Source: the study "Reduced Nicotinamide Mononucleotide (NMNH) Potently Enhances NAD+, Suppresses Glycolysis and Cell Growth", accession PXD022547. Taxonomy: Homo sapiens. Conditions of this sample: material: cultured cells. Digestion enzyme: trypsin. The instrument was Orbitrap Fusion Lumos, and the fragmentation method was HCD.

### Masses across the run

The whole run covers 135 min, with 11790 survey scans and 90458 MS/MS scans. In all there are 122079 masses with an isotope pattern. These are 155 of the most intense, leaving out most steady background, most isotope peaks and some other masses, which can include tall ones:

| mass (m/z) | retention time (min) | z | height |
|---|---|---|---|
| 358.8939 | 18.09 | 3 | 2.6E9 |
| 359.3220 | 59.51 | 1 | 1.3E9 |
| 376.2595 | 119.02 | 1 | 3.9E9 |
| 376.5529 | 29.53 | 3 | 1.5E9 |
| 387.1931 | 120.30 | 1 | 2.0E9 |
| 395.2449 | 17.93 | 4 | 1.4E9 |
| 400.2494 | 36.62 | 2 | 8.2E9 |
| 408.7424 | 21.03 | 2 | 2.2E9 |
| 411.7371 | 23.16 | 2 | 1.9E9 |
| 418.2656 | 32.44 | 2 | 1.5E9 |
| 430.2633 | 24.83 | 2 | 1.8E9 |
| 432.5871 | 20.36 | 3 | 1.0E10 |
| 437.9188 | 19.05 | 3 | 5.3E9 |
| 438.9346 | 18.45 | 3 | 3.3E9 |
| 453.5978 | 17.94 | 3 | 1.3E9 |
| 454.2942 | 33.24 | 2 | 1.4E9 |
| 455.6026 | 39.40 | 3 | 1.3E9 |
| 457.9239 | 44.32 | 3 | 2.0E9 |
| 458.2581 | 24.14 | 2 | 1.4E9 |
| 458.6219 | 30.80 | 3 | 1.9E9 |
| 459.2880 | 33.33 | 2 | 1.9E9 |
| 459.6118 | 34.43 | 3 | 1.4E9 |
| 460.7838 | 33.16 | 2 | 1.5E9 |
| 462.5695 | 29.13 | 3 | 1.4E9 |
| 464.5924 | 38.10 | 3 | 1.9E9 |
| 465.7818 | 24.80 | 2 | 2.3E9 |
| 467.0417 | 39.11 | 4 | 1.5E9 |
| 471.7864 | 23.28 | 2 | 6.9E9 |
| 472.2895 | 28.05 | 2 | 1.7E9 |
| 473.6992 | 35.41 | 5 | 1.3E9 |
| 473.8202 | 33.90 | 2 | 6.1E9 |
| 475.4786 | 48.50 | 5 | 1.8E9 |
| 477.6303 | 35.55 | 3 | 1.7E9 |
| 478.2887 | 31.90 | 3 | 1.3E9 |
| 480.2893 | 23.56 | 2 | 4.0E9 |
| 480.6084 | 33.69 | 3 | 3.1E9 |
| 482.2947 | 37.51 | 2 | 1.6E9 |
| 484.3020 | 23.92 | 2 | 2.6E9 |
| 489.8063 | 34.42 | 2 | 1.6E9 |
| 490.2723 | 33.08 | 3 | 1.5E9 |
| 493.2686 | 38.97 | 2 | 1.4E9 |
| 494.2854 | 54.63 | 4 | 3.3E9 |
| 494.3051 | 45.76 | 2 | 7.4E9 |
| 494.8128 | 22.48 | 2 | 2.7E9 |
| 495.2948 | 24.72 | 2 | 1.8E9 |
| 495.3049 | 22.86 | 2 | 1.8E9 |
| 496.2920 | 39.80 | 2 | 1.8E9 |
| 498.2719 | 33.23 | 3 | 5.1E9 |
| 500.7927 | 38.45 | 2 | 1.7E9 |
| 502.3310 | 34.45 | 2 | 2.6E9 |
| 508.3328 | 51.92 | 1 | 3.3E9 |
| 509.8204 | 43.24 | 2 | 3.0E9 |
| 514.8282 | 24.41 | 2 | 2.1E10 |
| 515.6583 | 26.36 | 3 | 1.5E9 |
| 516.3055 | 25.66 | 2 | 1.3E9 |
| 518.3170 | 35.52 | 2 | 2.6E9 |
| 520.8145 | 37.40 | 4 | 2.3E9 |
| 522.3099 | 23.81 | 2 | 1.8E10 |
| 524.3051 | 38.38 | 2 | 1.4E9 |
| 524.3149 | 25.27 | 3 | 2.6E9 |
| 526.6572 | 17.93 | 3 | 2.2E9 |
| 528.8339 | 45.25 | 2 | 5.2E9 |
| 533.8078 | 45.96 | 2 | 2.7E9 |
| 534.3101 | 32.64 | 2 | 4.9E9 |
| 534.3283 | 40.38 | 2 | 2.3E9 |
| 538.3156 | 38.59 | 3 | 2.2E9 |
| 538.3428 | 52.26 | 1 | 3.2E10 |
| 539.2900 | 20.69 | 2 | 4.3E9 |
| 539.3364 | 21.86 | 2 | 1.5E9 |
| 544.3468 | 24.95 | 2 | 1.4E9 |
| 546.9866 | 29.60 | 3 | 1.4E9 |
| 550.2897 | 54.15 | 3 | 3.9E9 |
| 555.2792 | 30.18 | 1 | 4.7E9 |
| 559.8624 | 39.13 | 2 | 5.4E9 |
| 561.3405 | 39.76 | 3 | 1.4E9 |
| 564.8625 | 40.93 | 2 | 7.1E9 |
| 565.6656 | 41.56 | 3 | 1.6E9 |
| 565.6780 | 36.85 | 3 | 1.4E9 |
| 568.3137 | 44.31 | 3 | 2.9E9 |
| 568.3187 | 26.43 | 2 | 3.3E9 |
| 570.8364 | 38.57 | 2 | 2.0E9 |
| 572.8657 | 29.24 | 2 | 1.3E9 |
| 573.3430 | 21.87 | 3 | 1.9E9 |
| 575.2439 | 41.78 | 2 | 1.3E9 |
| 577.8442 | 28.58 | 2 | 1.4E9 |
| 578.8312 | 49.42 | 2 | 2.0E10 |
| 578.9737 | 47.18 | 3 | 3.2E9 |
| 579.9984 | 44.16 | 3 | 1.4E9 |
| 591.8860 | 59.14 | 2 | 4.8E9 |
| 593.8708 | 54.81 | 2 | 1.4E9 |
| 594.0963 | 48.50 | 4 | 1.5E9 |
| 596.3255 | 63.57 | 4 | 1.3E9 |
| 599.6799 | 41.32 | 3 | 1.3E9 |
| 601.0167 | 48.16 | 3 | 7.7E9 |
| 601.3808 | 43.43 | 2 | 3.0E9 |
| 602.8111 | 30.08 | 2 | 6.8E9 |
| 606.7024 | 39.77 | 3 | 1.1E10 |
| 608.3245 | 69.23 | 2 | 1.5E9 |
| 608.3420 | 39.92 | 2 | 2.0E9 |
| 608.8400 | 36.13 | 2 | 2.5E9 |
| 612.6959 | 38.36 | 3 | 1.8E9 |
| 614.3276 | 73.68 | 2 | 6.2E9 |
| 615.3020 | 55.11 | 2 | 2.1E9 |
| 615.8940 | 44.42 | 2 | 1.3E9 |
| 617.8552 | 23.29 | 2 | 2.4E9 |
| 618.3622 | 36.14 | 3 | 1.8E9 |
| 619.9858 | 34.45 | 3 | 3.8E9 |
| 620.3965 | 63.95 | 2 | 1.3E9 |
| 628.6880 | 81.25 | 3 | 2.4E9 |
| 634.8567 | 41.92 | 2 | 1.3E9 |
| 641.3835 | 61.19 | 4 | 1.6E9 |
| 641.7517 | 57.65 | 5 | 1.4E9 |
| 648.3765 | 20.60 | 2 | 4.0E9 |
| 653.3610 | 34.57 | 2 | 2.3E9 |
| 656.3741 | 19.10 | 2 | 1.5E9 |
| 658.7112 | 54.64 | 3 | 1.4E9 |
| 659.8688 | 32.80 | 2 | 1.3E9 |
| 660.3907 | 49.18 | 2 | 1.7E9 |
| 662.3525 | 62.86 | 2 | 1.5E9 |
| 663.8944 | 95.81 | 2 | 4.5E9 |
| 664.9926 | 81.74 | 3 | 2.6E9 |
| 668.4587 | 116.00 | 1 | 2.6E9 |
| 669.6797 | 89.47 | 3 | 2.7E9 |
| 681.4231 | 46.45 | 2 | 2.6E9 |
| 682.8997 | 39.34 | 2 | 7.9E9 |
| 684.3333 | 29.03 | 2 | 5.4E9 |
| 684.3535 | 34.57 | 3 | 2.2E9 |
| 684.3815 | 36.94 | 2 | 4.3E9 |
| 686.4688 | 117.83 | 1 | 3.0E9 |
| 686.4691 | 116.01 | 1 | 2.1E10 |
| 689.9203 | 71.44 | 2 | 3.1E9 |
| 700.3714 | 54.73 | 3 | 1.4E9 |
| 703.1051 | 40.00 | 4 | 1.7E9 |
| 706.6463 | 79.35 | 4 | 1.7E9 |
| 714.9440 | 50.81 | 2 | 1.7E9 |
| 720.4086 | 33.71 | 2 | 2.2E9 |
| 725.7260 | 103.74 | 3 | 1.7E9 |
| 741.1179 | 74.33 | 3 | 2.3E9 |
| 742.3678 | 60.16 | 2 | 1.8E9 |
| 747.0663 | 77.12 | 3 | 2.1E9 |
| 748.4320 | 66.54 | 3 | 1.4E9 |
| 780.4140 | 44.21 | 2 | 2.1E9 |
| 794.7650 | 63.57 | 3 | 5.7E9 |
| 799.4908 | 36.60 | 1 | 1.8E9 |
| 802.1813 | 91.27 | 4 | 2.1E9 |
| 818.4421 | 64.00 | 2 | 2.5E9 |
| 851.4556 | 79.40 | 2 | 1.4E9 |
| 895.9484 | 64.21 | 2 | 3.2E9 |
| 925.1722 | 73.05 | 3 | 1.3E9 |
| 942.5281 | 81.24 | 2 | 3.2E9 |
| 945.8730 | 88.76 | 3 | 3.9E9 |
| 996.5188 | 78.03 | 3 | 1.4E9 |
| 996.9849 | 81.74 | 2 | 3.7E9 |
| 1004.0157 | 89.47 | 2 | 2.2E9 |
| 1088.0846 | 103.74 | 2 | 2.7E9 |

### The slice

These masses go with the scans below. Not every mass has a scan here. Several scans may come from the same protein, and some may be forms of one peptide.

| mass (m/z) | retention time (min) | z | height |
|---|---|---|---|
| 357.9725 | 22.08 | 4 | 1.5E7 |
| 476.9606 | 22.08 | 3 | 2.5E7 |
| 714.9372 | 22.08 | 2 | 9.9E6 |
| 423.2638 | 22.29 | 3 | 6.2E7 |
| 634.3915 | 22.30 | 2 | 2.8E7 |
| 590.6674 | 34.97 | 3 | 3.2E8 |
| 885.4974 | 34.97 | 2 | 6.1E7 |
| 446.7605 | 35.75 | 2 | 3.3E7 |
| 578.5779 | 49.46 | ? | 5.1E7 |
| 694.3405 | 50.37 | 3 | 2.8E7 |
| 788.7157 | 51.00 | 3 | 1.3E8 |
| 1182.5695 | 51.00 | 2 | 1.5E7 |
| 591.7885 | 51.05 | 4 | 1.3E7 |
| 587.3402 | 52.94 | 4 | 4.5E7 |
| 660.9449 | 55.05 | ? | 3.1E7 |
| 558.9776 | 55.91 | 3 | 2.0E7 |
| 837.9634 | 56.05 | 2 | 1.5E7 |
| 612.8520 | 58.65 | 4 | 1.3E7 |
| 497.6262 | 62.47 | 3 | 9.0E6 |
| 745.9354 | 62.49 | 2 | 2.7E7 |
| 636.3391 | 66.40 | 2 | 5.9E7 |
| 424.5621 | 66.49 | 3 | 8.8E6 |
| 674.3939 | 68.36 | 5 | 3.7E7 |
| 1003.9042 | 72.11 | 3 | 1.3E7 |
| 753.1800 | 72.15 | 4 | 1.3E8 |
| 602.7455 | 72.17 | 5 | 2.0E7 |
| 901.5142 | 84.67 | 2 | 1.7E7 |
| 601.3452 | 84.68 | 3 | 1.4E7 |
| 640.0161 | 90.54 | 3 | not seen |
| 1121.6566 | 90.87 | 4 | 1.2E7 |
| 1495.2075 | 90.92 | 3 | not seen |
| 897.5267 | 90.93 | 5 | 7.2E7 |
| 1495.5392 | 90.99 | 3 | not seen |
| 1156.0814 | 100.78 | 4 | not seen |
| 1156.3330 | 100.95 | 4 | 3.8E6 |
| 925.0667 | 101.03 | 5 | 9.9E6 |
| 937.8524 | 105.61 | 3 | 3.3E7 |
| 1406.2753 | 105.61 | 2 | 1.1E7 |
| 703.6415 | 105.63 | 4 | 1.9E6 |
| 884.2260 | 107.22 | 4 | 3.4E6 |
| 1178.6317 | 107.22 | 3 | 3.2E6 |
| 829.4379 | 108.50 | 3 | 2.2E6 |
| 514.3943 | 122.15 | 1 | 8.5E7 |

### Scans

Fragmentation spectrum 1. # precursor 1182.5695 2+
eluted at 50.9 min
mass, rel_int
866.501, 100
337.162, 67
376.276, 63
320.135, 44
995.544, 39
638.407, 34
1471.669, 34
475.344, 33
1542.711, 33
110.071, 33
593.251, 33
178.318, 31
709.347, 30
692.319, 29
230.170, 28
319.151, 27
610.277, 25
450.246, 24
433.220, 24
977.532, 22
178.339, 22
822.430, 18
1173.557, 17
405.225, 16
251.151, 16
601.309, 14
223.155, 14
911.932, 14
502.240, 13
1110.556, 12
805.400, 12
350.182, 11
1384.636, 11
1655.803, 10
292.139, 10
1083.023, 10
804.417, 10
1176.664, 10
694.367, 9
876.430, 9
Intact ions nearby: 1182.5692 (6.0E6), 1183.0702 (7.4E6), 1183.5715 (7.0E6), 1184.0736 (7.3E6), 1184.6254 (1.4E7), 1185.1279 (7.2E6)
Explained peaks: 376.276 is y1, 475.344 is y2, 638.407 is y3, 866.501 is y5, 995.544 is y6, 1384.636 is y9, 1471.669 is y10, 1542.711 is y11, 1655.803 is y12, 1083.023 is y16^2+, 337.162 is b3, 450.246 is b4, 610.277 is b5, 709.347 is b6, 822.430 is b7, 977.532 is y6-H2O, 319.151 is b3-H2O, 320.135 is b3-NH3, 433.220 is b4-NH3, 593.251 is b5-NH3, 692.319 is b6-NH3, 804.417 is b7-H2O, 805.400 is b7-NH3, 1173.557 is p-H2O^2+, 223.155 is HL-CO internal, 251.151 is HL internal, 110.071 is Imm-H, 230.170 is cleaved tag
Best match: QAHLC(cam)VLASNC(cam)DEPMYVK(tmt) (confidence 0.99)

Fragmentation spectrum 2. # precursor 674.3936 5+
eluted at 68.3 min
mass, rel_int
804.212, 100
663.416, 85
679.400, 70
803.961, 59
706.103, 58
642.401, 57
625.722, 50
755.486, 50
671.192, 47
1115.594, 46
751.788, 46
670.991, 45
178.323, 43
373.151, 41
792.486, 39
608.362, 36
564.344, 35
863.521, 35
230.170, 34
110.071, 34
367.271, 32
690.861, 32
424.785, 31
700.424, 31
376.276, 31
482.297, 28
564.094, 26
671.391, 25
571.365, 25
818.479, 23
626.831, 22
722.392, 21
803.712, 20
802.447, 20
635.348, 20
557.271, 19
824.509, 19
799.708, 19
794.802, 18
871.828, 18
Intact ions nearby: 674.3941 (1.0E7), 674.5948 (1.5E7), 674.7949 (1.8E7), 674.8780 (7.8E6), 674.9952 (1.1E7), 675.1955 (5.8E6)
Explained peaks: 376.276 is y1, 367.271 is y2^2+, 424.785 is y3^2+, 482.297 is y4^2+, 824.509 is y8^2+, 625.722 is y10^3+, 663.416 is y11^3+, 706.103 is y12^3+, 751.788 is y13^3+, 794.802 is y14^3+, 818.479 is y15^3+, 871.828 is y16^3+, 571.365 is b3, 642.401 is b4, 755.486 is b5, 1115.594 is b8, 626.831 is b9^2+, 690.861 is b10^2+, 670.991 is p-NH3^5+, 110.071 is Imm-H, 230.170 is cleaved tag, 671.192 is p-NH3^5+ isotope, 671.391 is p-NH3^5+ 2nd isotope
Best match: (tmt)-LVEALC(cam)AEHQINLIK(tmt)VDDN(deam)K(tmt)K(tmt) (confidence 0.98)

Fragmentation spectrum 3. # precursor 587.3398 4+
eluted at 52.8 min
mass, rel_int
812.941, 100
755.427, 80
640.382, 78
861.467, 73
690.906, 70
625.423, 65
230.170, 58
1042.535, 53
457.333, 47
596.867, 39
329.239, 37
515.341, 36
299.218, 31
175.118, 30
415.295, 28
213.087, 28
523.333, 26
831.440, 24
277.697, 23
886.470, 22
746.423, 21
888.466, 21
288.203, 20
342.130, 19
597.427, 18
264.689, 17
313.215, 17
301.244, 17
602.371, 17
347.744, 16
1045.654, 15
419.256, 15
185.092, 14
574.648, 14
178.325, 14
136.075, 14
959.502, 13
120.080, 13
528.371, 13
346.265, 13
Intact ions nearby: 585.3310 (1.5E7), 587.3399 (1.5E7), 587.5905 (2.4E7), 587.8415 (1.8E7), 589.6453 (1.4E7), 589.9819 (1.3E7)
Explained peaks: 175.118 is y1, 415.295 is y5^2+, 1045.654 is y7, 523.333 is y7^2+, 596.867 is y8^2+, 640.382 is y9^2+, 690.906 is y10^2+, 755.427 is y11^2+, 812.941 is y12^2+, 861.467 is y13^2+, 574.648 is y13^3+, 457.333 is b2, 277.697 is b3^2+, 625.423 is b4, 313.215 is b4^2+, 419.256 is b6^2+, 746.423 is y11-H2O^2+, 888.466 is y14-NH3^2+, 597.427 is a4, 185.092 is PD-CO internal, 213.087 is PD internal, 342.130 is PDE internal, 120.080 is Imm-F, 230.170 is cleaved tag
Best match: VK(tmt)PAPDETSFSEALLK(tmt)R (confidence 0.99)

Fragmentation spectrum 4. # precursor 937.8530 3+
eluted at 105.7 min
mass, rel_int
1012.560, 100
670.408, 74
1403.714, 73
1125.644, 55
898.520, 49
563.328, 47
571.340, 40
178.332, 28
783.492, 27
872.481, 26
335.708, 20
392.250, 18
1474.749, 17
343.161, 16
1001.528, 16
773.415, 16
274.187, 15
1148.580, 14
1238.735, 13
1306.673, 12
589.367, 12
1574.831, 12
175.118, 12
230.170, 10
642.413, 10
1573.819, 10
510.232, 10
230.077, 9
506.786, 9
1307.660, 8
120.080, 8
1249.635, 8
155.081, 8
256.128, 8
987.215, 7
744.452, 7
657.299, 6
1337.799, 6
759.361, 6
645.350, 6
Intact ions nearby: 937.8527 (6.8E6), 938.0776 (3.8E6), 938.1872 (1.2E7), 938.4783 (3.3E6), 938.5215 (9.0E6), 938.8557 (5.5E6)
Explained peaks: 175.118 is y1, 274.187 is y2, 645.350 is y5, 773.415 is y6, 872.481 is y7, 1001.528 is y8, 1249.635 is y10, 1306.673 is y11, 1403.714 is y12, 1474.749 is y13, 1573.819 is y14, 571.340 is b3, 670.408 is b4, 783.492 is b5, 898.520 is b6, 1012.560 is b7, 1125.644 is b8, 1238.735 is b9, 1337.799 is b10, 642.413 is a4, 155.081 is PG internal, 230.077 is DN internal, 256.128 is PGT internal, 343.161 is IDN internal, 120.080 is Imm-F, 230.170 is cleaved tag, 1574.831 is y14 isotope
Best match: (tmt)-INNVIDNLIVAPGTFEVQIEEVR (confidence 0.99)

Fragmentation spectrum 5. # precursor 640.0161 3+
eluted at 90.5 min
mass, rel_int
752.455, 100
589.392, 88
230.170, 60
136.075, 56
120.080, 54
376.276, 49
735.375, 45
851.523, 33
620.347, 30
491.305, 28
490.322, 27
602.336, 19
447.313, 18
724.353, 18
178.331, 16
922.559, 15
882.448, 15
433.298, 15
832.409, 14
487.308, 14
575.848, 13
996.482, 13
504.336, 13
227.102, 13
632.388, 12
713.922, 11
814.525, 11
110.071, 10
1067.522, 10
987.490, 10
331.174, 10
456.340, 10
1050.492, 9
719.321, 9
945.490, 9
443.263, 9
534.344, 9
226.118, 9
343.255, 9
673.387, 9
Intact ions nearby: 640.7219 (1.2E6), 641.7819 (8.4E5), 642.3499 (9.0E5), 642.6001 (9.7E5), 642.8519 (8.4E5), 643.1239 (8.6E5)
Explained peaks: 491.305 is y2, 620.347 is y3, 735.375 is y4, 882.448 is y5, 996.482 is y6, 1067.522 is y7, 490.322 is b2, 589.392 is b3, 752.455 is b4, 851.523 is b5, 922.559 is b6, 602.336 is y3-H2O, 1050.492 is y7-NH3, 487.308 is EK(tmt) internal, 120.080 is Imm-F, 136.075 is Imm-Y, 230.170 is cleaved tag
Best match: (tmt)-FLVYVANFDEK(tmt)D (confidence 0.98)

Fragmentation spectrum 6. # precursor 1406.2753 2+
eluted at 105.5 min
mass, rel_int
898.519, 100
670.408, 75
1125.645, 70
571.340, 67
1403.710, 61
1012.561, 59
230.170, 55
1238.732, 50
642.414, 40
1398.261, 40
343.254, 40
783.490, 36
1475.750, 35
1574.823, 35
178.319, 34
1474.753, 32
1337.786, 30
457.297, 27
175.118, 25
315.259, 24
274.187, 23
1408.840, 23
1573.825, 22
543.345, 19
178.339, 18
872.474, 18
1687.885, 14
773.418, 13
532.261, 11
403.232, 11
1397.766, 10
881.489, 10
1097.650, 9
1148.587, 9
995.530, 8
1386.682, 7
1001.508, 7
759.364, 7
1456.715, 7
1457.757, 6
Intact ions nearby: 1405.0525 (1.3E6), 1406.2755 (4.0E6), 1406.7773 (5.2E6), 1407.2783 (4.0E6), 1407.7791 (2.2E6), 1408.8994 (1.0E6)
The same neutral mass as scan 4, at another charge and at about the same time. The peaks in common include that scan's b10, y1, y2, y6, y7, y12, y13 and y14.
Explained peaks: 175.118 is y1, 274.187 is y2, 403.232 is y3, 773.418 is y6, 872.474 is y7, 1148.587 is y9, 1403.710 is y12, 1474.753 is y13, 1573.825 is y14, 343.254 is b1, 457.297 is b2, 571.340 is b3, 670.408 is b4, 783.490 is b5, 898.519 is b6, 1012.561 is b7, 1125.645 is b8, 1238.732 is b9, 1337.786 is b10, 1408.840 is b11, 1386.682 is y12-NH3, 881.489 is b6-NH3, 995.530 is b7-NH3, 315.259 is a1, 543.345 is a3, 642.414 is a4, 1097.650 is a8, 1397.766 is p-NH3^2+, 230.170 is cleaved tag, 1475.750 is y13 isotope, 1574.823 is y14 isotope
Best match: (tmt)-INNVIDNLIVAPGTFEVQIEEVR (confidence 0.99)

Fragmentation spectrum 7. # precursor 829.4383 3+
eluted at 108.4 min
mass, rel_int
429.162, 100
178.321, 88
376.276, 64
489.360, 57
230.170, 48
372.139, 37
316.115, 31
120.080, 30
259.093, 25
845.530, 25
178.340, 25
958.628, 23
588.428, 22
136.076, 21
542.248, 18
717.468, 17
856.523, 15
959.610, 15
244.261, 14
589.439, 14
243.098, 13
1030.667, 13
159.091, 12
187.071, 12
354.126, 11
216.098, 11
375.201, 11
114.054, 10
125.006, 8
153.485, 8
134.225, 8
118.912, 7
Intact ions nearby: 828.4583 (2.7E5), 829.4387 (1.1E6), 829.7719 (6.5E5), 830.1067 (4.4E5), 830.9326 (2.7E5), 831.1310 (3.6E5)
Explained peaks: 376.276 is y1, 489.360 is y2, 588.428 is y3, 717.468 is y4, 845.530 is y5, 114.054 is b1, 243.098 is b2, 372.139 is b3, 429.162 is b4, 542.248 is b5, 354.126 is b3-H2O, 187.071 is EG internal, 216.098 is NT internal, 259.093 is EE internal, 316.115 is EEG internal, 230.170 is cleaved tag
Best match: (ac)-AEEGIAAGGVMDVNTALQEVLK(tmt) (confidence 0.99)

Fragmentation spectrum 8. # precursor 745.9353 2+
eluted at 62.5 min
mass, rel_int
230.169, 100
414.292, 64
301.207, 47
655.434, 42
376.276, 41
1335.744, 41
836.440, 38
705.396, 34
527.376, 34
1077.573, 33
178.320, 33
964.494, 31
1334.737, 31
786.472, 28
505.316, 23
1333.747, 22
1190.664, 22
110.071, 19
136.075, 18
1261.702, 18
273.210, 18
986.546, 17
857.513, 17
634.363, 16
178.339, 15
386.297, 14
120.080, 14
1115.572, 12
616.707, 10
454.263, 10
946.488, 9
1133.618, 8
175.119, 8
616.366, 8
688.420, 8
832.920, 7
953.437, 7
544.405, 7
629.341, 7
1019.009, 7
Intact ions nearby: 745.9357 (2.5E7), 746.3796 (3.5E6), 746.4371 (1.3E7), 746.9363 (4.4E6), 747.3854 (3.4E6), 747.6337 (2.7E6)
Explained peaks: 376.276 is y1, 505.316 is y2, 634.363 is y3, 705.396 is y4, 836.440 is y5, 964.494 is y6, 1077.573 is y7, 1190.664 is y8, 301.207 is b1, 414.292 is b2, 527.376 is b3, 655.434 is b4, 786.472 is b5, 857.513 is b6, 986.546 is b7, 946.488 is y6-H2O, 273.210 is a1, 386.297 is a2, 230.169 is cleaved tag
Best match: (tmt)-ALLQMAEEK(tmt) (confidence 0.99)

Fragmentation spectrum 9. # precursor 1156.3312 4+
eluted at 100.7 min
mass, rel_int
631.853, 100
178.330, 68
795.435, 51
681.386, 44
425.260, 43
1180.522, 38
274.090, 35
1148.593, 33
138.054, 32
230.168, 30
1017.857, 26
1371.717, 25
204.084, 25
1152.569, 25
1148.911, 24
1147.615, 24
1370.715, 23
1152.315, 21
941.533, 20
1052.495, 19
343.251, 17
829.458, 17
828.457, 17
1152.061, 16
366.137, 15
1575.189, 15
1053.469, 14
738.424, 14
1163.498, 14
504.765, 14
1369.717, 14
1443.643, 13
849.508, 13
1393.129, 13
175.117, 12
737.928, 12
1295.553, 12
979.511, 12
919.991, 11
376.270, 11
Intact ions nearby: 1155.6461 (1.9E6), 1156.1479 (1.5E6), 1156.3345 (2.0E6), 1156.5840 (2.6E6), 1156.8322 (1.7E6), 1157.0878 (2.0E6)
Explained peaks: 175.117 is y1, 1180.522 is y9, 1295.553 is y10, 849.508 is b3, 425.260 is b3^2+, 631.853 is b7^2+, 681.386 is b8^2+, 737.928 is b9^2+, 795.435 is b10^2+, 1163.498 is y9-NH3, 230.168 is cleaved tag, 738.424 is b9^2+ isotope
Best match: (tmt)-K(tmt)FDLGQDVIDFTGHALALYRTDDYLDQPC(cam)YETINR isolated at M+1 (confidence 0.30) or (tmt)-K(tmt)FDLGQDVIDFTGHALALYR(cit)TDDYLDQPC(cam)YETINR (confidence 0.05)
Either deamidation, or the instrument picked a heavier isotope.

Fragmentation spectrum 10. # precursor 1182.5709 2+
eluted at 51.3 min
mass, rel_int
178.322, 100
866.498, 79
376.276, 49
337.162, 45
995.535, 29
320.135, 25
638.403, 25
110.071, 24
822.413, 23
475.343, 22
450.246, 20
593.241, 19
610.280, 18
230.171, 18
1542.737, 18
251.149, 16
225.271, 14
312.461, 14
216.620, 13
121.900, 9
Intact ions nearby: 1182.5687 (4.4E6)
The same precursor as scan 1 and at about the same time. Recurring here: that scan's b5, b7, y1, y2, y3, y5, y6 and y11.
Explained peaks: 376.276 is y1, 475.343 is y2, 638.403 is y3, 866.498 is y5, 995.535 is y6, 1542.737 is y11, 337.162 is b3, 450.246 is b4, 610.280 is b5, 822.413 is b7, 320.135 is b3-NH3, 593.241 is b5-NH3, 251.149 is HL internal, 110.071 is Imm-H, 230.171 is cleaved tag
Best match: QAHLC(cam)VLASNC(cam)DEPMYVK(tmt) (confidence 0.99)

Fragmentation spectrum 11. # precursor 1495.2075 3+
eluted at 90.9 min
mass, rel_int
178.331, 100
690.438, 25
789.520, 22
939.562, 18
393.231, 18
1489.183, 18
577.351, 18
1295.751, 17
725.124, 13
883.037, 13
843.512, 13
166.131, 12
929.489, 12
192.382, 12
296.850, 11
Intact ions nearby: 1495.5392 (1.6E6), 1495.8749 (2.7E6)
Explained peaks: 843.512 is y5, 939.562 is y14^2+, 1295.751 is y18^2+, 393.231 is b1, 577.351 is b3, 690.438 is b4, 789.520 is b5, 883.037 is b12^2+, 1489.183 is p-H2O^3+
Best match: (tmt)-YIAIVSTTVETK(tmt)EPEK(tmt)EIRPALELLEPIEQK(tmt) (confidence 0.90)

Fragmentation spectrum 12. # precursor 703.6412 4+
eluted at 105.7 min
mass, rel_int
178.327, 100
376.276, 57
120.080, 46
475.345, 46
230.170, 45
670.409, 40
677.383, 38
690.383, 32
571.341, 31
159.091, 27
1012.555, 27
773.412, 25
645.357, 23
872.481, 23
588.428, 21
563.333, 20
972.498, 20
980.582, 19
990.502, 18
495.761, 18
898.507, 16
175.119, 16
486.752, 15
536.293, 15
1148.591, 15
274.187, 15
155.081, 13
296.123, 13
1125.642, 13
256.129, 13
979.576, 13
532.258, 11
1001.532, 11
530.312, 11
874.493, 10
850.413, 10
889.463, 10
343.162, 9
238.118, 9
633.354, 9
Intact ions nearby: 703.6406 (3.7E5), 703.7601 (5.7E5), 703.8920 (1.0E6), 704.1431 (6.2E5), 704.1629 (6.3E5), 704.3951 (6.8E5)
Same neutral mass as scan 6, at another charge and at about the same time. The peaks in common include that scan's b6, b7, b8, y1, y2, y6, y7 and y9.
Explained peaks: 175.119 is y1, 274.187 is y2, 645.357 is y5, 773.412 is y6, 872.481 is y7, 1001.532 is y8, 1148.591 is y9, 571.341 is b3, 670.409 is b4, 898.507 is b6, 1012.555 is b7, 1125.642 is b8, 238.118 is PGT-H2O internal, 256.129 is PGT internal, 343.162 is IDN internal, 120.080 is Imm-F, 230.170 is cleaved tag
Best match: (tmt)-INNVIDNLIVAPGTFEVQIEEVR (confidence 0.99)

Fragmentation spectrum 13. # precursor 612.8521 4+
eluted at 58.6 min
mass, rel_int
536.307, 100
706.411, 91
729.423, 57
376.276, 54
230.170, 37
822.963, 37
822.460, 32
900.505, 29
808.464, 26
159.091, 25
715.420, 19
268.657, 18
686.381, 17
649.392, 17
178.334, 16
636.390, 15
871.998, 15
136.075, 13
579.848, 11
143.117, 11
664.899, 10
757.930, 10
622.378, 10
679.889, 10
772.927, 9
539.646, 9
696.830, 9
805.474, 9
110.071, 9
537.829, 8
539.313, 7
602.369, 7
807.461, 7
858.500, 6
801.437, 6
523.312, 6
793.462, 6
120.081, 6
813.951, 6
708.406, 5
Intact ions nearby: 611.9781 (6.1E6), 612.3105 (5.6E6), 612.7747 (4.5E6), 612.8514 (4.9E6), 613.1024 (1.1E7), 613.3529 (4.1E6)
Explained peaks: 376.276 is y1, 536.307 is y2, 268.657 is y2^2+, 649.392 is y3, 706.411 is y4, 805.474 is y5, 801.437 is b5, 579.848 is b6^2+, 636.390 is b7^2+, 664.899 is b8^2+, 729.423 is b9^2+, 822.460 is b10^2+, 871.998 is b11^2+, 900.505 is b12^2+, 813.951 is b10-NH3^2+, 159.091 is Imm-W, 230.170 is cleaved tag, 822.963 is b10^2+ isotope
Best match: VDDNK(tmt)K(tmt)LGEWVGLC(cam)K(tmt) (confidence 0.99)

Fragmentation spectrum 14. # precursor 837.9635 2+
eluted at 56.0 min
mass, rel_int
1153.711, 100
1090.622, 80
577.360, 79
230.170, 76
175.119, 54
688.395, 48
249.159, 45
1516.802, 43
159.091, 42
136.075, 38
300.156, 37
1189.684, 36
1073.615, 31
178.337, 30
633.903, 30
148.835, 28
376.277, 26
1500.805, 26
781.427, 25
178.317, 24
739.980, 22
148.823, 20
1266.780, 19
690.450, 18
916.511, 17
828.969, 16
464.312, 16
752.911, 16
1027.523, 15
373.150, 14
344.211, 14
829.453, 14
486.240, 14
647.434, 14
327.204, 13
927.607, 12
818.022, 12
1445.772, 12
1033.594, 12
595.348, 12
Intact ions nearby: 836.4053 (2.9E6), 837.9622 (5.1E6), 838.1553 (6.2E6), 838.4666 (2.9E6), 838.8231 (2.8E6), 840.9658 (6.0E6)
Explained peaks: 175.119 is y1, 1033.594 is y6, 1090.622 is y7, 1189.684 is y8, 595.348 is y8^2+, 688.395 is y9^2+, 752.911 is y10^2+, 781.427 is y11^2+, 300.156 is b3, 486.240 is b4, 1500.805 is b11, 1073.615 is y7-NH3, 828.969 is p-H2O^2+, 829.453 is p-NH3^2+, 373.150 is GEW internal, 159.091 is Imm-W, 230.170 is cleaved tag
Best match: LGEWVGLC(cam)K(tmt)IDR (confidence 0.99)

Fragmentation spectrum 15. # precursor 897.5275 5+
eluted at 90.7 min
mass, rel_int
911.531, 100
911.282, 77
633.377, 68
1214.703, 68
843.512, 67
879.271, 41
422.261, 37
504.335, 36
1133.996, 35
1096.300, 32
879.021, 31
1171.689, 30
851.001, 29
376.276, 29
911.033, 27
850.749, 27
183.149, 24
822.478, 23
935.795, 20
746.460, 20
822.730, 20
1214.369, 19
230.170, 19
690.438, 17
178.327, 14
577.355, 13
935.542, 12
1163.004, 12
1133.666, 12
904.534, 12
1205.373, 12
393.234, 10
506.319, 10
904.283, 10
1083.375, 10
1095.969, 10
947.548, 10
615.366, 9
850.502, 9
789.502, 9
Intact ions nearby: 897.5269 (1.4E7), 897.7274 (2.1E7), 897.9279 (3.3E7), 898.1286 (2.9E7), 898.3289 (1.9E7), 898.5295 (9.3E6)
The same neutral mass as scan 11, at another charge and at about the same time. The peaks in common include that scan's b1, b3, b4, b5 and y5.
Explained peaks: 376.276 is y1, 504.335 is y2, 633.377 is y3, 746.460 is y4, 843.512 is y5, 422.261 is y5^2+, 393.234 is b1, 506.319 is b2, 577.355 is b3, 690.438 is b4, 789.502 is b5, 947.548 is b13^2+, 1095.969 is b23^3+, 1133.666 is b24^3+, 1214.369 is b26^3+, 615.366 is y3-H2O, 230.170 is cleaved tag, 1096.300 is b23^3+ isotope, 1133.996 is b24^3+ isotope, 1214.703 is b26^3+ isotope
Best match: (tmt)-YIAIVSTTVETK(tmt)EPEK(tmt)EIRPALELLEPIEQK(tmt) (confidence 0.90)

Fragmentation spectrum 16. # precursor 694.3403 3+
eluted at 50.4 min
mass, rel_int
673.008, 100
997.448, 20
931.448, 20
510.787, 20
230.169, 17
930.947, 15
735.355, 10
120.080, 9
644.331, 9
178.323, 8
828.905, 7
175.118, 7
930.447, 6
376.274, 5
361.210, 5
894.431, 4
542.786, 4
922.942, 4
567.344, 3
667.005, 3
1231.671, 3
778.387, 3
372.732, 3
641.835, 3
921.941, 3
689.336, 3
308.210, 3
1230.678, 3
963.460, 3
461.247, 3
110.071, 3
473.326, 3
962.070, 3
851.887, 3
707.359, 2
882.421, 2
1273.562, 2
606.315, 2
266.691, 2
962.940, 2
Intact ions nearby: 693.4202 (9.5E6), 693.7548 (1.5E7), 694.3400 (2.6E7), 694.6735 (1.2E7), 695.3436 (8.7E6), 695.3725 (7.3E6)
Explained peaks: 175.118 is y1, 266.691 is y2^2+, 542.786 is y6^2+, 361.210 is b1, 606.315 is b4, 735.355 is b5, 882.421 is b6, 997.448 is b7, 1273.562 is b9, 510.787 is y6-CH4SO^2+, 851.887 is y12-H2O^2+, 707.359 is a5, 673.008 is p-CH4SO^3+, 120.080 is Imm-F, 230.169 is cleaved tag
Best match: (tmt)-MTGSEFDFEEM(ox)K(tmt)R (confidence 0.99)

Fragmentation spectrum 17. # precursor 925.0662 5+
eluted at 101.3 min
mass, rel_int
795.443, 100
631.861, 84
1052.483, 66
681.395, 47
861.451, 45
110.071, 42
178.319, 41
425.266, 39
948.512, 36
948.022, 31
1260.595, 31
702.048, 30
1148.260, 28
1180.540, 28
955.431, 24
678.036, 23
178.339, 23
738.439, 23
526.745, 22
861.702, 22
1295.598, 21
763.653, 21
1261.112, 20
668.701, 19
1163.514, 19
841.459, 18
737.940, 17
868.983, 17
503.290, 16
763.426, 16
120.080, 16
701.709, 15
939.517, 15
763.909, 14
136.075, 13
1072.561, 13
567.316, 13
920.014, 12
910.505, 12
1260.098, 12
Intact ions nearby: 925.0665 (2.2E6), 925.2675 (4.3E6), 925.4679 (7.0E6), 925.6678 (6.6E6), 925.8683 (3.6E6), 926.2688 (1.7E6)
Explained peaks: 503.290 is y4, 955.431 is y7, 1052.483 is y8, 526.745 is y8^2+, 1180.540 is y9, 1260.098 is y20^2+, 425.266 is b3^2+, 631.861 is b7^2+, 681.395 is b8^2+, 737.940 is b9^2+, 795.443 is b10^2+, 868.983 is b11^2+, 948.022 is b13^2+, 678.036 is b14^3+, 701.709 is b15^3+, 1163.514 is y9-NH3, 910.505 is b12-H2O^2+, 110.071 is Imm-H, 120.080 is Imm-F, 136.075 is Imm-Y, 702.048 is b15^3+ isotope, 738.439 is b9^2+ isotope, 1260.595 is y20^2+ isotope
Best match: (tmt)-K(tmt)FDLGQDVIDFTGHALALYRTDDYLDQPC(cam)YETINR (confidence 0.90)

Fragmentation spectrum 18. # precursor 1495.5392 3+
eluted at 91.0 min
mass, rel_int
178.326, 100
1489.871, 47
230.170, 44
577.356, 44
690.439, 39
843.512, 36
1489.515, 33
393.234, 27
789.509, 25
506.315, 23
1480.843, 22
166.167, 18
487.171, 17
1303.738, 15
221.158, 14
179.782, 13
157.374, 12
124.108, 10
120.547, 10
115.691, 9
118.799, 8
Explained peaks: 843.512 is y5, 393.234 is b1, 506.315 is b2, 577.356 is b3, 690.439 is b4, 789.509 is b5, 1303.738 is b17^2+, 1489.515 is p-NH3^3+, 230.170 is cleaved tag
Best match: (tmt)-YIAIVSTTVETK(tmt)EPEK(tmt)EIRPALELLEPIEQK(tmt) isolated at M+1 (confidence 0.60)

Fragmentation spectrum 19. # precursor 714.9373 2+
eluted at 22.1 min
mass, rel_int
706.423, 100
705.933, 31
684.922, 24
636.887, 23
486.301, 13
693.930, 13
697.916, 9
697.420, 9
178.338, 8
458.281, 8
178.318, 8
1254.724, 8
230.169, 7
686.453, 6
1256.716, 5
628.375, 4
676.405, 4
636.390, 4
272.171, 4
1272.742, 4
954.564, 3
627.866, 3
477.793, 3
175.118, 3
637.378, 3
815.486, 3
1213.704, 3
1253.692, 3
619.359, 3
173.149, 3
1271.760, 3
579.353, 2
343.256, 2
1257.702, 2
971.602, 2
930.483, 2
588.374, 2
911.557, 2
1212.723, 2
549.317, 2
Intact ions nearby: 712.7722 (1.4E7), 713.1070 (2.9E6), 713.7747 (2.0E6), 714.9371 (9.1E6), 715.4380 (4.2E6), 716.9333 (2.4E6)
Explained peaks: 175.118 is y1, 272.171 is y2, 686.453 is y4, 815.486 is y5, 971.602 is y6, 486.301 is y6^2+, 343.256 is b1, 458.281 is b2, 579.353 is b6^2+, 954.564 is y6-NH3, 477.793 is y6-NH3^2+, 619.359 is b7-NH3^2+, 705.933 is p-H2O^2+, 706.423 is p-NH3^2+, 230.169 is cleaved tag
Best match: (tmt)-IDREGK(tmt)PR (confidence 0.98)

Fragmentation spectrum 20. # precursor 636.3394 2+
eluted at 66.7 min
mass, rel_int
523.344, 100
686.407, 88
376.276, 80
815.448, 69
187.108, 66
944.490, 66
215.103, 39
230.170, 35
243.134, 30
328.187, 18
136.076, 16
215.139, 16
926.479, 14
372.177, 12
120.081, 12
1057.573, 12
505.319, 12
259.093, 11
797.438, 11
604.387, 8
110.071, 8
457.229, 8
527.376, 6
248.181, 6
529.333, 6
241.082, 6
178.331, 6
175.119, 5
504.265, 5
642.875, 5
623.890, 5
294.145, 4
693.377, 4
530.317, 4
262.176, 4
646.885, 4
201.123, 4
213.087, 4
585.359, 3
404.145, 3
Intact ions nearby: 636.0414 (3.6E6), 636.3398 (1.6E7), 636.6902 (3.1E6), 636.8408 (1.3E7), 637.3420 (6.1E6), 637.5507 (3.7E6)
Explained peaks: 376.276 is y1, 523.344 is y2, 686.407 is y3, 815.448 is y4, 944.490 is y5, 1057.573 is y6, 215.103 is b2, 328.187 is b3, 457.229 is b4, 797.438 is y4-H2O, 926.479 is y5-H2O, 187.108 is a2, 215.139 is IE-CO internal, 241.082 is EE-H2O internal, 243.134 is IE internal, 259.093 is EE internal, 372.177 is IEE internal, 120.081 is Imm-F, 136.076 is Imm-Y, 230.170 is cleaved tag
Best match: DVIEEYFK(tmt) (confidence 0.99)

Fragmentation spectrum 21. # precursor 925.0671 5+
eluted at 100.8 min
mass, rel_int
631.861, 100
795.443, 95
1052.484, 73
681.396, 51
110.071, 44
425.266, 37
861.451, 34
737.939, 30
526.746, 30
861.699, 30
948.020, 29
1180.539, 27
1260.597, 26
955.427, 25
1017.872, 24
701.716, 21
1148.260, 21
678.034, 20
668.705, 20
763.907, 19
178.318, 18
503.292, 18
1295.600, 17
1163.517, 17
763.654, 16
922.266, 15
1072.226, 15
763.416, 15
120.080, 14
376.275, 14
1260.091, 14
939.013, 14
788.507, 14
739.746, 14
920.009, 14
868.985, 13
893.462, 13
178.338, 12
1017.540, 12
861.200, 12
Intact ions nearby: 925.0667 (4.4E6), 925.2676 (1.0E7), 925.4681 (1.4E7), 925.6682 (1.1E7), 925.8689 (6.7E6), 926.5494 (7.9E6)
The same precursor as scan 17. The peaks in common include that scan's b14^3+, b15^3+, y4, y7, y8, y8^2+, y9 and y20^2+.
Explained peaks: 503.292 is y4, 955.427 is y7, 1052.484 is y8, 526.746 is y8^2+, 1180.539 is y9, 1260.091 is y20^2+, 425.266 is b3^2+, 631.861 is b7^2+, 681.396 is b8^2+, 737.939 is b9^2+, 795.443 is b10^2+, 868.985 is b11^2+, 948.020 is b13^2+, 678.034 is b14^3+, 701.716 is b15^3+, 1017.540 is b23^3+, 1163.517 is y9-NH3, 939.013 is b13-H2O^2+, 110.071 is Imm-H, 120.080 is Imm-F, 1017.872 is b23^3+ isotope, 1260.597 is y20^2+ isotope
Best match: (tmt)-K(tmt)FDLGQDVIDFTGHALALYRTDDYLDQPC(cam)YETINR (confidence 0.90)

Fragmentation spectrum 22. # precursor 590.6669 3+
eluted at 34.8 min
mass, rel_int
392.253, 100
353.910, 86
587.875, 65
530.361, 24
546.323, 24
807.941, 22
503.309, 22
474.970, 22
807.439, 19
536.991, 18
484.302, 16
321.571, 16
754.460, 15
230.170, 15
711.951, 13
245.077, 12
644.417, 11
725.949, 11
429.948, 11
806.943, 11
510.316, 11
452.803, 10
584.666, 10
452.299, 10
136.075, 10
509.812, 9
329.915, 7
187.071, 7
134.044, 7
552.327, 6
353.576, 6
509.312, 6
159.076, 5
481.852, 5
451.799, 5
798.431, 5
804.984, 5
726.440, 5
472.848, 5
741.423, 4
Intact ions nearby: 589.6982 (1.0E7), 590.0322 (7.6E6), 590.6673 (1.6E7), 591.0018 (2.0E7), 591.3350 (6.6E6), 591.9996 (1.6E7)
Explained peaks: 134.044 is y1, 472.848 is b2^2+, 530.361 is b3^2+, 587.875 is b4^2+, 644.417 is b5^2+, 725.949 is b6^2+, 754.460 is b7^2+, 245.077 is y2-H2O, 584.666 is p-H2O^3+, 136.075 is Imm-Y, 230.170 is cleaved tag
Best match: (tmt)-K(tmt)K(tmt)N(deam)DIYGED (confidence 0.99)

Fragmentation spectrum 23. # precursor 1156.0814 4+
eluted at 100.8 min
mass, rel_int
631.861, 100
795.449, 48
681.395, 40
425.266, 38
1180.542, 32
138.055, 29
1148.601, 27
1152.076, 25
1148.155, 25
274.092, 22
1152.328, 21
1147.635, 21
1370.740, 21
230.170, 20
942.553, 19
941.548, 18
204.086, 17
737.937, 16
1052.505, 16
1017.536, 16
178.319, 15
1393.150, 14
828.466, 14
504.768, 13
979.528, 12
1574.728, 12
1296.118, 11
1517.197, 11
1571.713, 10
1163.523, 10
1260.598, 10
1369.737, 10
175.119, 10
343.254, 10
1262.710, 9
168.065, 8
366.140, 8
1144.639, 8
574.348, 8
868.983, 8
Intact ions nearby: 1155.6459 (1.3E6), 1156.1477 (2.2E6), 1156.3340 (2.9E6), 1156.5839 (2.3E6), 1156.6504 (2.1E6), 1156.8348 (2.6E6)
Same neutral mass as scan 17, at another charge and at about the same time. Shared peaks include that scan's b3^2+, b7^2+, b8^2+, b9^2+, b10^2+, b11^2+ and y9.
Explained peaks: 175.119 is y1, 1180.542 is y9, 1571.713 is y12, 425.266 is b3^2+, 574.348 is b6^2+, 1262.710 is b7, 631.861 is b7^2+, 681.395 is b8^2+, 737.937 is b9^2+, 795.449 is b10^2+, 868.983 is b11^2+, 1017.536 is b23^3+, 1163.523 is y9-NH3, 230.170 is cleaved tag
Best match: (tmt)-K(tmt)FDLGQDVIDFTGHALALYRTDDYLDQPC(cam)YETINR (confidence 0.90)

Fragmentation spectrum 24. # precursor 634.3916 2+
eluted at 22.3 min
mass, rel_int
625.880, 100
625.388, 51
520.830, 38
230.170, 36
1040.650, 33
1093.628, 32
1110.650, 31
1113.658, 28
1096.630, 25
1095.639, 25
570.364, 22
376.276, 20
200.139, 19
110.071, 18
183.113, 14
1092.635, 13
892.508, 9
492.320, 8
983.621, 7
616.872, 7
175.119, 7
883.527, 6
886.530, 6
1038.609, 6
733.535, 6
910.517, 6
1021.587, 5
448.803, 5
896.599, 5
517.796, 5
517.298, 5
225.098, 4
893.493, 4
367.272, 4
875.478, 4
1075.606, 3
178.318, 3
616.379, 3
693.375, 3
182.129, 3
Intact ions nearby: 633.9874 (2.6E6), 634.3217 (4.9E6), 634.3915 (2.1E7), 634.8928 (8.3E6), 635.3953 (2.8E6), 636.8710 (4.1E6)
Explained peaks: 376.276 is y1, 733.535 is y2, 896.599 is y3, 492.320 is y4^2+, 1040.650 is y5, 520.830 is y5^2+, 570.364 is y6^2+, 892.508 is b6, 875.478 is b6-NH3, 200.139 is a2, 625.388 is p-H2O^2+, 625.880 is p-NH3^2+, 230.170 is cleaved tag
Best match: QVGSYK(tmt)K(tmt) (confidence 0.99)

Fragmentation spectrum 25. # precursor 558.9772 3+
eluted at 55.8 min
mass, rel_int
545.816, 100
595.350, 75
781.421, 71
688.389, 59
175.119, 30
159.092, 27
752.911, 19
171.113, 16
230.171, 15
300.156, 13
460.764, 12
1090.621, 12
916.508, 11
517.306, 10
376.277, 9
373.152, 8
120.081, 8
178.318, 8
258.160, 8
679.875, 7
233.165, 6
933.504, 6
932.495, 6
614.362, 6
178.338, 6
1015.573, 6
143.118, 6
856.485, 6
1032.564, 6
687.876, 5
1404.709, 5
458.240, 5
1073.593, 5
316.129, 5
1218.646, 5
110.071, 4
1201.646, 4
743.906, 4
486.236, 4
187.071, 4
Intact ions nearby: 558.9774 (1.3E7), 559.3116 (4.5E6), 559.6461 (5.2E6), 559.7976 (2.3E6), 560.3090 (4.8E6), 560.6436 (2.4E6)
Same neutral mass as scan 14, at another charge and at about the same time. Shared peaks include that scan's b3, b4, y1, y7, y8^2+, y9^2+, y10^2+ and y11^2+.
Explained peaks: 175.119 is y1, 460.764 is y5^2+, 517.306 is y6^2+, 1090.621 is y7, 545.816 is y7^2+, 595.350 is y8^2+, 688.389 is y9^2+, 752.911 is y10^2+, 781.421 is y11^2+, 171.113 is b2, 300.156 is b3, 486.236 is b4, 1073.593 is y7-NH3, 679.875 is y9-NH3^2+, 743.906 is y10-H2O^2+, 143.118 is a2, 458.240 is a4, 187.071 is GE internal, 316.129 is EW internal, 373.152 is GEW internal, 159.092 is Imm-W, 230.171 is cleaved tag
Best match: LGEWVGLC(cam)K(tmt)IDR (confidence 0.99)

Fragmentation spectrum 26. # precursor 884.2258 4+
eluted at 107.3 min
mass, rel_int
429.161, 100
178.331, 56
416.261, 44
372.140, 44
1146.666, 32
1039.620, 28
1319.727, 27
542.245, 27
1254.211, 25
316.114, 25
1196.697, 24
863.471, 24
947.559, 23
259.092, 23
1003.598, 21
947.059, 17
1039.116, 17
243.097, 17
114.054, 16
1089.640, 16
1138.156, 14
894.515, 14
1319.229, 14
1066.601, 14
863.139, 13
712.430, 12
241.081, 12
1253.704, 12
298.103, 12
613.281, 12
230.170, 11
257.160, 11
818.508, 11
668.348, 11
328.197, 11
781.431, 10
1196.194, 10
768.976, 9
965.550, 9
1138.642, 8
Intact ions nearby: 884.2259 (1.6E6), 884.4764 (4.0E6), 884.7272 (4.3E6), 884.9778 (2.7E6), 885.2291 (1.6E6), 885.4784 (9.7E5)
Against scan 7, this peptide measures about 1047.58 Da heavier. Recurring here: scan 7's b1, b2, b3, b4 and b5.
Explained peaks: 416.261 is y4, 668.348 is y6, 781.431 is y7, 894.515 is y8, 965.550 is y9, 1066.601 is y10, 712.430 is y11^2+, 768.976 is y12^2+, 818.508 is y13^2+, 947.059 is y15^2+, 1003.598 is y16^2+, 1039.116 is y17^2+, 1089.640 is y18^2+, 1146.666 is y19^2+, 1196.194 is y20^2+, 1253.704 is y21^2+, 1319.229 is y22^2+, 114.054 is b1, 243.097 is b2, 372.140 is b3, 429.161 is b4, 542.245 is b5, 613.281 is b6, 1138.156 is y19-NH3^2+, 241.081 is EE-H2O internal, 259.092 is EE internal, 298.103 is EEG-H2O internal, 316.114 is EEG internal, 230.170 is cleaved tag, 947.559 is y15^2+ isotope, 1039.620 is y17^2+ isotope, 1196.697 is y20^2+ isotope, 1254.211 is y21^2+ isotope, 1319.727 is y22^2+ isotope
Best match: (ac)-AEEGIAAGGVMDVNTALQEVLK(tmt)TALIHDGLAR (confidence 0.99)

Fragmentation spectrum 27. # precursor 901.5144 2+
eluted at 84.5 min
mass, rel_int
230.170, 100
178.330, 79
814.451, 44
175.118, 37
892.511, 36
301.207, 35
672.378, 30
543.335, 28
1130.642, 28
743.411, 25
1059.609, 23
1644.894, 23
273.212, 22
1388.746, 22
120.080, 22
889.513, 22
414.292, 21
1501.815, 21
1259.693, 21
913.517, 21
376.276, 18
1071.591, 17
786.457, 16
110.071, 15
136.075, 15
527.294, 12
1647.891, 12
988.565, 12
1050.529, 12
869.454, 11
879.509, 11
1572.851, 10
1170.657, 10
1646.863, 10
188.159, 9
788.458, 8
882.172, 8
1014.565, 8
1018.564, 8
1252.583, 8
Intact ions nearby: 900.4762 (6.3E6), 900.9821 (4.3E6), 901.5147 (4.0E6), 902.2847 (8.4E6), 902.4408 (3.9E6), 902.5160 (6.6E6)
Explained peaks: 175.118 is y1, 788.458 is y8, 889.513 is y9, 988.565 is y10, 1059.609 is y11, 1130.642 is y12, 1259.693 is y13, 1388.746 is y14, 1501.815 is y15, 301.207 is b1, 414.292 is b2, 543.335 is b3, 672.378 is b4, 743.411 is b5, 814.451 is b6, 913.517 is b7, 1014.565 is b8, 1071.591 is b9, 1170.657 is b10, 273.212 is a1, 786.457 is a6, 892.511 is p-H2O^2+, 230.170 is cleaved tag
Best match: (tmt)-ALEEAAVTGVLSLSGR (confidence 0.99)

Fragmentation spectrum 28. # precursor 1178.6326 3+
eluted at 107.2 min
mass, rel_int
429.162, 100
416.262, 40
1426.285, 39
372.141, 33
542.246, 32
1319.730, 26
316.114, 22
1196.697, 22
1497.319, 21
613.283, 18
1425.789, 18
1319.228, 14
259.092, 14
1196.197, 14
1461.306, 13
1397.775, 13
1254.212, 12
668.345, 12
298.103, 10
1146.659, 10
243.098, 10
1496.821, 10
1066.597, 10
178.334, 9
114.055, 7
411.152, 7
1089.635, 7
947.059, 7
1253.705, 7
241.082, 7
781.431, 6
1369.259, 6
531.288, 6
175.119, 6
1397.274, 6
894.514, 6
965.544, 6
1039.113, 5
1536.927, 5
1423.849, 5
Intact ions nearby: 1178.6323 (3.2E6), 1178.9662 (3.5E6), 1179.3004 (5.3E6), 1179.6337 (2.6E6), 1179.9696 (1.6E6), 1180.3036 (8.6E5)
The same neutral mass as scan 26, at another charge and at about the same time. Recurring here: that scan's y10, y15^2+, y17^2+, y18^2+, y19^2+, y20^2+, y21^2+ and y22^2+.
Explained peaks: 175.119 is y1, 416.262 is y4, 531.288 is y5, 668.345 is y6, 781.431 is y7, 894.514 is y8, 965.544 is y9, 1066.597 is y10, 1423.849 is y11, 1536.927 is y12, 947.059 is y15^2+, 1039.113 is y17^2+, 1089.635 is y18^2+, 1146.659 is y19^2+, 1196.197 is y20^2+, 1253.705 is y21^2+, 1319.228 is y22^2+, 1397.274 is y24^2+, 1425.789 is y25^2+, 1461.306 is y26^2+, 1496.821 is y27^2+, 114.055 is b1, 243.098 is b2, 372.141 is b3, 429.162 is b4, 542.246 is b5, 613.283 is b6, 411.152 is b4-H2O, 241.082 is EE-H2O internal, 259.092 is EE internal, 298.103 is EEG-H2O internal, 316.114 is EEG internal, 1196.697 is y20^2+ isotope, 1254.212 is y21^2+ isotope, 1319.730 is y22^2+ isotope, 1397.775 is y24^2+ isotope, 1426.285 is y25^2+ isotope, 1497.319 is y27^2+ isotope
Best match: (ac)-AEEGIAAGGVMDVNTALQEVLK(tmt)TALIHDGLAR (confidence 0.99)

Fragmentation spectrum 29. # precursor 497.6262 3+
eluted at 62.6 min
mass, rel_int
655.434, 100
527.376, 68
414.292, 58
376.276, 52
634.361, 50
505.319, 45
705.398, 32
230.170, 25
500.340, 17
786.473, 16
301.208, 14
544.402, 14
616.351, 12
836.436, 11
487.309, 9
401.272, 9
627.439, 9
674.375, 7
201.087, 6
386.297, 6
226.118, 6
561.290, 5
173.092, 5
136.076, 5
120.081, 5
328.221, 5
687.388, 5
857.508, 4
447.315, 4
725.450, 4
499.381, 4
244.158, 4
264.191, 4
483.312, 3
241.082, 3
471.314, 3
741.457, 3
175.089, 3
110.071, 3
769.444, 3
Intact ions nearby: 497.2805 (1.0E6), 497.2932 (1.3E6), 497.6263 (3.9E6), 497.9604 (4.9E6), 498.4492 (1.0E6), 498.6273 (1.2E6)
Same neutral mass as scan 8, at another charge and at about the same time. Shared peaks include that scan's b4, b5, b6, y1, y2, y3, y4 and y5.
Explained peaks: 376.276 is y1, 505.319 is y2, 634.361 is y3, 705.398 is y4, 836.436 is y5, 301.208 is b1, 414.292 is b2, 527.376 is b3, 655.434 is b4, 786.473 is b5, 857.508 is b6, 487.309 is y2-H2O, 244.158 is y2-H2O^2+, 616.351 is y3-H2O, 687.388 is y4-H2O, 769.444 is b5-NH3, 386.297 is a2, 499.381 is a3, 627.439 is a4, 173.092 is AE-CO internal, 201.087 is AE internal, 230.170 is cleaved tag
Best match: (tmt)-ALLQMAEEK(tmt) (confidence 0.99)

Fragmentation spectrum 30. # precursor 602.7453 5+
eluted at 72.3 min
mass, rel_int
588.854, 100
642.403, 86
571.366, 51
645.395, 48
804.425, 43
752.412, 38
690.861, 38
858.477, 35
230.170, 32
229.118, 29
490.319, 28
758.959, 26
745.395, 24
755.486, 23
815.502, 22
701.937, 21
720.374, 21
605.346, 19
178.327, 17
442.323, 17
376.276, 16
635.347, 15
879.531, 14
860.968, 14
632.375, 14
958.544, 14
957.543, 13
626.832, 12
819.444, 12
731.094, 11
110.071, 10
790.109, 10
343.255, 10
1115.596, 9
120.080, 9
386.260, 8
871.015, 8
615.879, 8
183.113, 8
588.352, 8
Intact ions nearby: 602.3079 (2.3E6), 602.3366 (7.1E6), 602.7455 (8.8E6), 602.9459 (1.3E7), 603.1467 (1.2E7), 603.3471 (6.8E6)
Relative to scan 2, this peptide measures about 358.24 Da lighter. Shared peaks include that scan's b3, b4, b5, b8, b9^2+, b10^2+ and y1. Shifted by that mass, divided by the ion's charge: that scan's y8^2+ to 645.395 (y7^2+ here), y13^3+ to 632.375 (y12^3+ here), y16^3+ to 752.412 (y15^3+ here).
Explained peaks: 376.276 is y1, 490.319 is y2, 605.346 is y3, 720.374 is y4, 819.444 is y5, 588.854 is y6^2+, 645.395 is y7^2+, 701.937 is y8^2+, 758.959 is y9^2+, 815.502 is y10^2+, 879.531 is y11^2+, 632.375 is y12^3+, 752.412 is y15^3+, 790.109 is y16^3+, 343.255 is b1, 442.323 is b2, 571.366 is b3, 642.403 is b4, 755.486 is b5, 1115.596 is b8, 626.832 is b9^2+, 690.861 is b10^2+, 804.425 is b12^2+, 860.968 is b13^2+, 731.094 is b15^3+, 871.015 is y11-NH3^2+, 229.118 is VE internal, 110.071 is Imm-H, 230.170 is cleaved tag
Best match: (tmt)-LVEALC(cam)AEHQINLIK(tmt)VDDNK(tmt) (confidence 0.99)

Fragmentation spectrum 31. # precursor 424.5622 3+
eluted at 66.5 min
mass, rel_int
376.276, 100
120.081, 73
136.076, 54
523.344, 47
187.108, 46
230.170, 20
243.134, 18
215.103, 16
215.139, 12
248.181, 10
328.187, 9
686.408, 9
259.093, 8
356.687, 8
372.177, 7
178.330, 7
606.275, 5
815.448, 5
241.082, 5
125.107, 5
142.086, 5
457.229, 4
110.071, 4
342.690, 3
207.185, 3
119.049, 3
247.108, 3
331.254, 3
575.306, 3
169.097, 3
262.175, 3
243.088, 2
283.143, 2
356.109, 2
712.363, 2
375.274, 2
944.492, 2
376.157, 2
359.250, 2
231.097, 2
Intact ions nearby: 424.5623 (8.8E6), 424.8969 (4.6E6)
Same neutral mass as scan 20, in a different charge state and at about the same time. Shared peaks include scan 20's b2, b3, b4, y1, y2, y3, y4 and y5.
Explained peaks: 376.276 is y1, 523.344 is y2, 262.175 is y2^2+, 686.408 is y3, 815.448 is y4, 944.492 is y5, 215.103 is b2, 328.187 is b3, 457.229 is b4, 359.250 is y1-NH3, 187.108 is a2, 215.139 is IE-CO internal, 231.097 is EE-CO internal, 241.082 is EE-H2O internal, 243.134 is IE internal, 259.093 is EE internal, 372.177 is IEE internal, 120.081 is Imm-F, 136.076 is Imm-Y, 230.170 is cleaved tag
Best match: DVIEEYFK(tmt) (confidence 0.99)

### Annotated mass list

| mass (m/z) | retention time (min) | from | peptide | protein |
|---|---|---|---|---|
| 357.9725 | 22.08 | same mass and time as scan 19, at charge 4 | (tmt)-IDREGK(tmt)PR | RPS12 |
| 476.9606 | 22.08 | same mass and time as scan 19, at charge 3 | (tmt)-IDREGK(tmt)PR | RPS12 |
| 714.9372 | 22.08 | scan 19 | (tmt)-IDREGK(tmt)PR | RPS12 |
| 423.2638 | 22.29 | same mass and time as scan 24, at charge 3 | QVGSYK(tmt)K(tmt) | ILF2 |
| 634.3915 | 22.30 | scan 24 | QVGSYK(tmt)K(tmt) | ILF2 |
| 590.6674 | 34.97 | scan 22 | (tmt)-K(tmt)K(tmt)N(deam)DIYGED | GDI2 |
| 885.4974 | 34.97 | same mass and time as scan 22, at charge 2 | (tmt)-K(tmt)K(tmt)N(deam)DIYGED | GDI2 |
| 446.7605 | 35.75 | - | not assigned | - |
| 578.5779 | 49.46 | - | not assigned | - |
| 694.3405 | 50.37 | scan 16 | (tmt)-MTGSEFDFEEM(ox)K(tmt)R | GDI2 |
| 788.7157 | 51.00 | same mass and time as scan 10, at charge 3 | QAHLC(cam)VLASNC(cam)DEPMYVK(tmt) | RPS12 |
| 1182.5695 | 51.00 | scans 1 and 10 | QAHLC(cam)VLASNC(cam)DEPMYVK(tmt) | RPS12 |
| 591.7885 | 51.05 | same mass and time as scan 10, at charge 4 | QAHLC(cam)VLASNC(cam)DEPMYVK(tmt) | RPS12 |
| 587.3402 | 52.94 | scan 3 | VK(tmt)PAPDETSFSEALLK(tmt)R | ILF2 |
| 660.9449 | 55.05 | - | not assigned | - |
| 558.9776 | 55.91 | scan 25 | LGEWVGLC(cam)K(tmt)IDR | RPS12 |
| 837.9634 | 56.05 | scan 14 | LGEWVGLC(cam)K(tmt)IDR | RPS12 |
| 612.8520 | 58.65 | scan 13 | VDDNK(tmt)K(tmt)LGEWVGLC(cam)K(tmt) | RPS12 |
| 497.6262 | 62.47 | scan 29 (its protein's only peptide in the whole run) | (tmt)-ALLQMAEEK(tmt) | TXLNG (rests on one peptide) |
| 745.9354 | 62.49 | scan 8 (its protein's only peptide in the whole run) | (tmt)-ALLQMAEEK(tmt) | TXLNG (rests on one peptide) |
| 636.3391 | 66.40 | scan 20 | DVIEEYFK(tmt) | RPS12 |
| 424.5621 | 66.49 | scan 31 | DVIEEYFK(tmt) | RPS12 |
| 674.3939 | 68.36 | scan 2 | (tmt)-LVEALC(cam)AEHQINLIK(tmt)VDDN(deam)K(tmt)K(tmt) | RPS12 |
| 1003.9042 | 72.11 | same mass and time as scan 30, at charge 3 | (tmt)-LVEALC(cam)AEHQINLIK(tmt)VDDNK(tmt) | RPS12 |
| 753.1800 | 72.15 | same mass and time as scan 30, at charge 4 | (tmt)-LVEALC(cam)AEHQINLIK(tmt)VDDNK(tmt) | RPS12 |
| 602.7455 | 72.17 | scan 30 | (tmt)-LVEALC(cam)AEHQINLIK(tmt)VDDNK(tmt) | RPS12 |
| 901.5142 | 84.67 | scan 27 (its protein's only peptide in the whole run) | (tmt)-ALEEAAVTGVLSLSGR | LRCH3 (rests on one peptide) |
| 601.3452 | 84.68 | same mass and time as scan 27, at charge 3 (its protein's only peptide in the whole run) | (tmt)-ALEEAAVTGVLSLSGR | LRCH3 (rests on one peptide) |
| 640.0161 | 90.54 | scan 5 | (tmt)-FLVYVANFDEK(tmt)D | GDI2 |
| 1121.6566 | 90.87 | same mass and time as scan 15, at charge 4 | (tmt)-YIAIVSTTVETK(tmt)EPEK(tmt)EIRPALELLEPIEQK(tmt) | GDI2 |
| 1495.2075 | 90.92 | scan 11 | (tmt)-YIAIVSTTVETK(tmt)EPEK(tmt)EIRPALELLEPIEQK(tmt) | GDI2 |
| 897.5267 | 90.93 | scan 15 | (tmt)-YIAIVSTTVETK(tmt)EPEK(tmt)EIRPALELLEPIEQK(tmt) | GDI2 |
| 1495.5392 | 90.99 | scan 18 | (tmt)-YIAIVSTTVETK(tmt)EPEK(tmt)EIRPALELLEPIEQK(tmt) isolated at M+1 (uncertain) | GDI2, if the peptide is right |
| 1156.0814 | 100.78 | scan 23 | (tmt)-K(tmt)FDLGQDVIDFTGHALALYRTDDYLDQPC(cam)YETINR | GDI2 |
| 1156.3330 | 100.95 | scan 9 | (tmt)-K(tmt)FDLGQDVIDFTGHALALYRTDDYLDQPC(cam)YETINR isolated at M+1 (only a guess) | GDI2, if the peptide is right |
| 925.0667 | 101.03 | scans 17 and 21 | (tmt)-K(tmt)FDLGQDVIDFTGHALALYRTDDYLDQPC(cam)YETINR | GDI2 |
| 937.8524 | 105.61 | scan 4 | (tmt)-INNVIDNLIVAPGTFEVQIEEVR | ILF2 |
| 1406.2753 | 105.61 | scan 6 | (tmt)-INNVIDNLIVAPGTFEVQIEEVR | ILF2 |
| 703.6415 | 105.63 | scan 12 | (tmt)-INNVIDNLIVAPGTFEVQIEEVR | ILF2 |
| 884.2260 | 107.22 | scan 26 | (ac)-AEEGIAAGGVMDVNTALQEVLK(tmt)TALIHDGLAR | RPS12 |
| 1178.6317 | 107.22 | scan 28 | (ac)-AEEGIAAGGVMDVNTALQEVLK(tmt)TALIHDGLAR | RPS12 |
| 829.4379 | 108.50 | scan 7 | (ac)-AEEGIAAGGVMDVNTALQEVLK(tmt) | RPS12 |
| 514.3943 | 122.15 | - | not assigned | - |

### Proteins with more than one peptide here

- Scans 1, 2, 7, 10, 13, 14, 19, 20, 25, 26, 28, 30 and 31: 9 peptides of Small ribosomal subunit protein eS12 (RPS12, P25398). These scans cover residues 2-33, 46-101 and 122-129 of its 132 residues.
- Scans 3, 4, 6, 12 and 24: 3 peptides of Interleukin enhancer-binding factor 2 (ILF2, Q12905). These scans cover residues 44-60 and 81-110 of its 390 residues.
- Scans 5, 11, 15, 16, 17, 21, 22 and 23: 5 peptides of Rab GDP dissociation inhibitor beta (GDI2, P50395). These scans cover residues 143-154, 174-208, 349-379 and 424-445 of its 445 residues. Scans 9 and 18 may belong here too.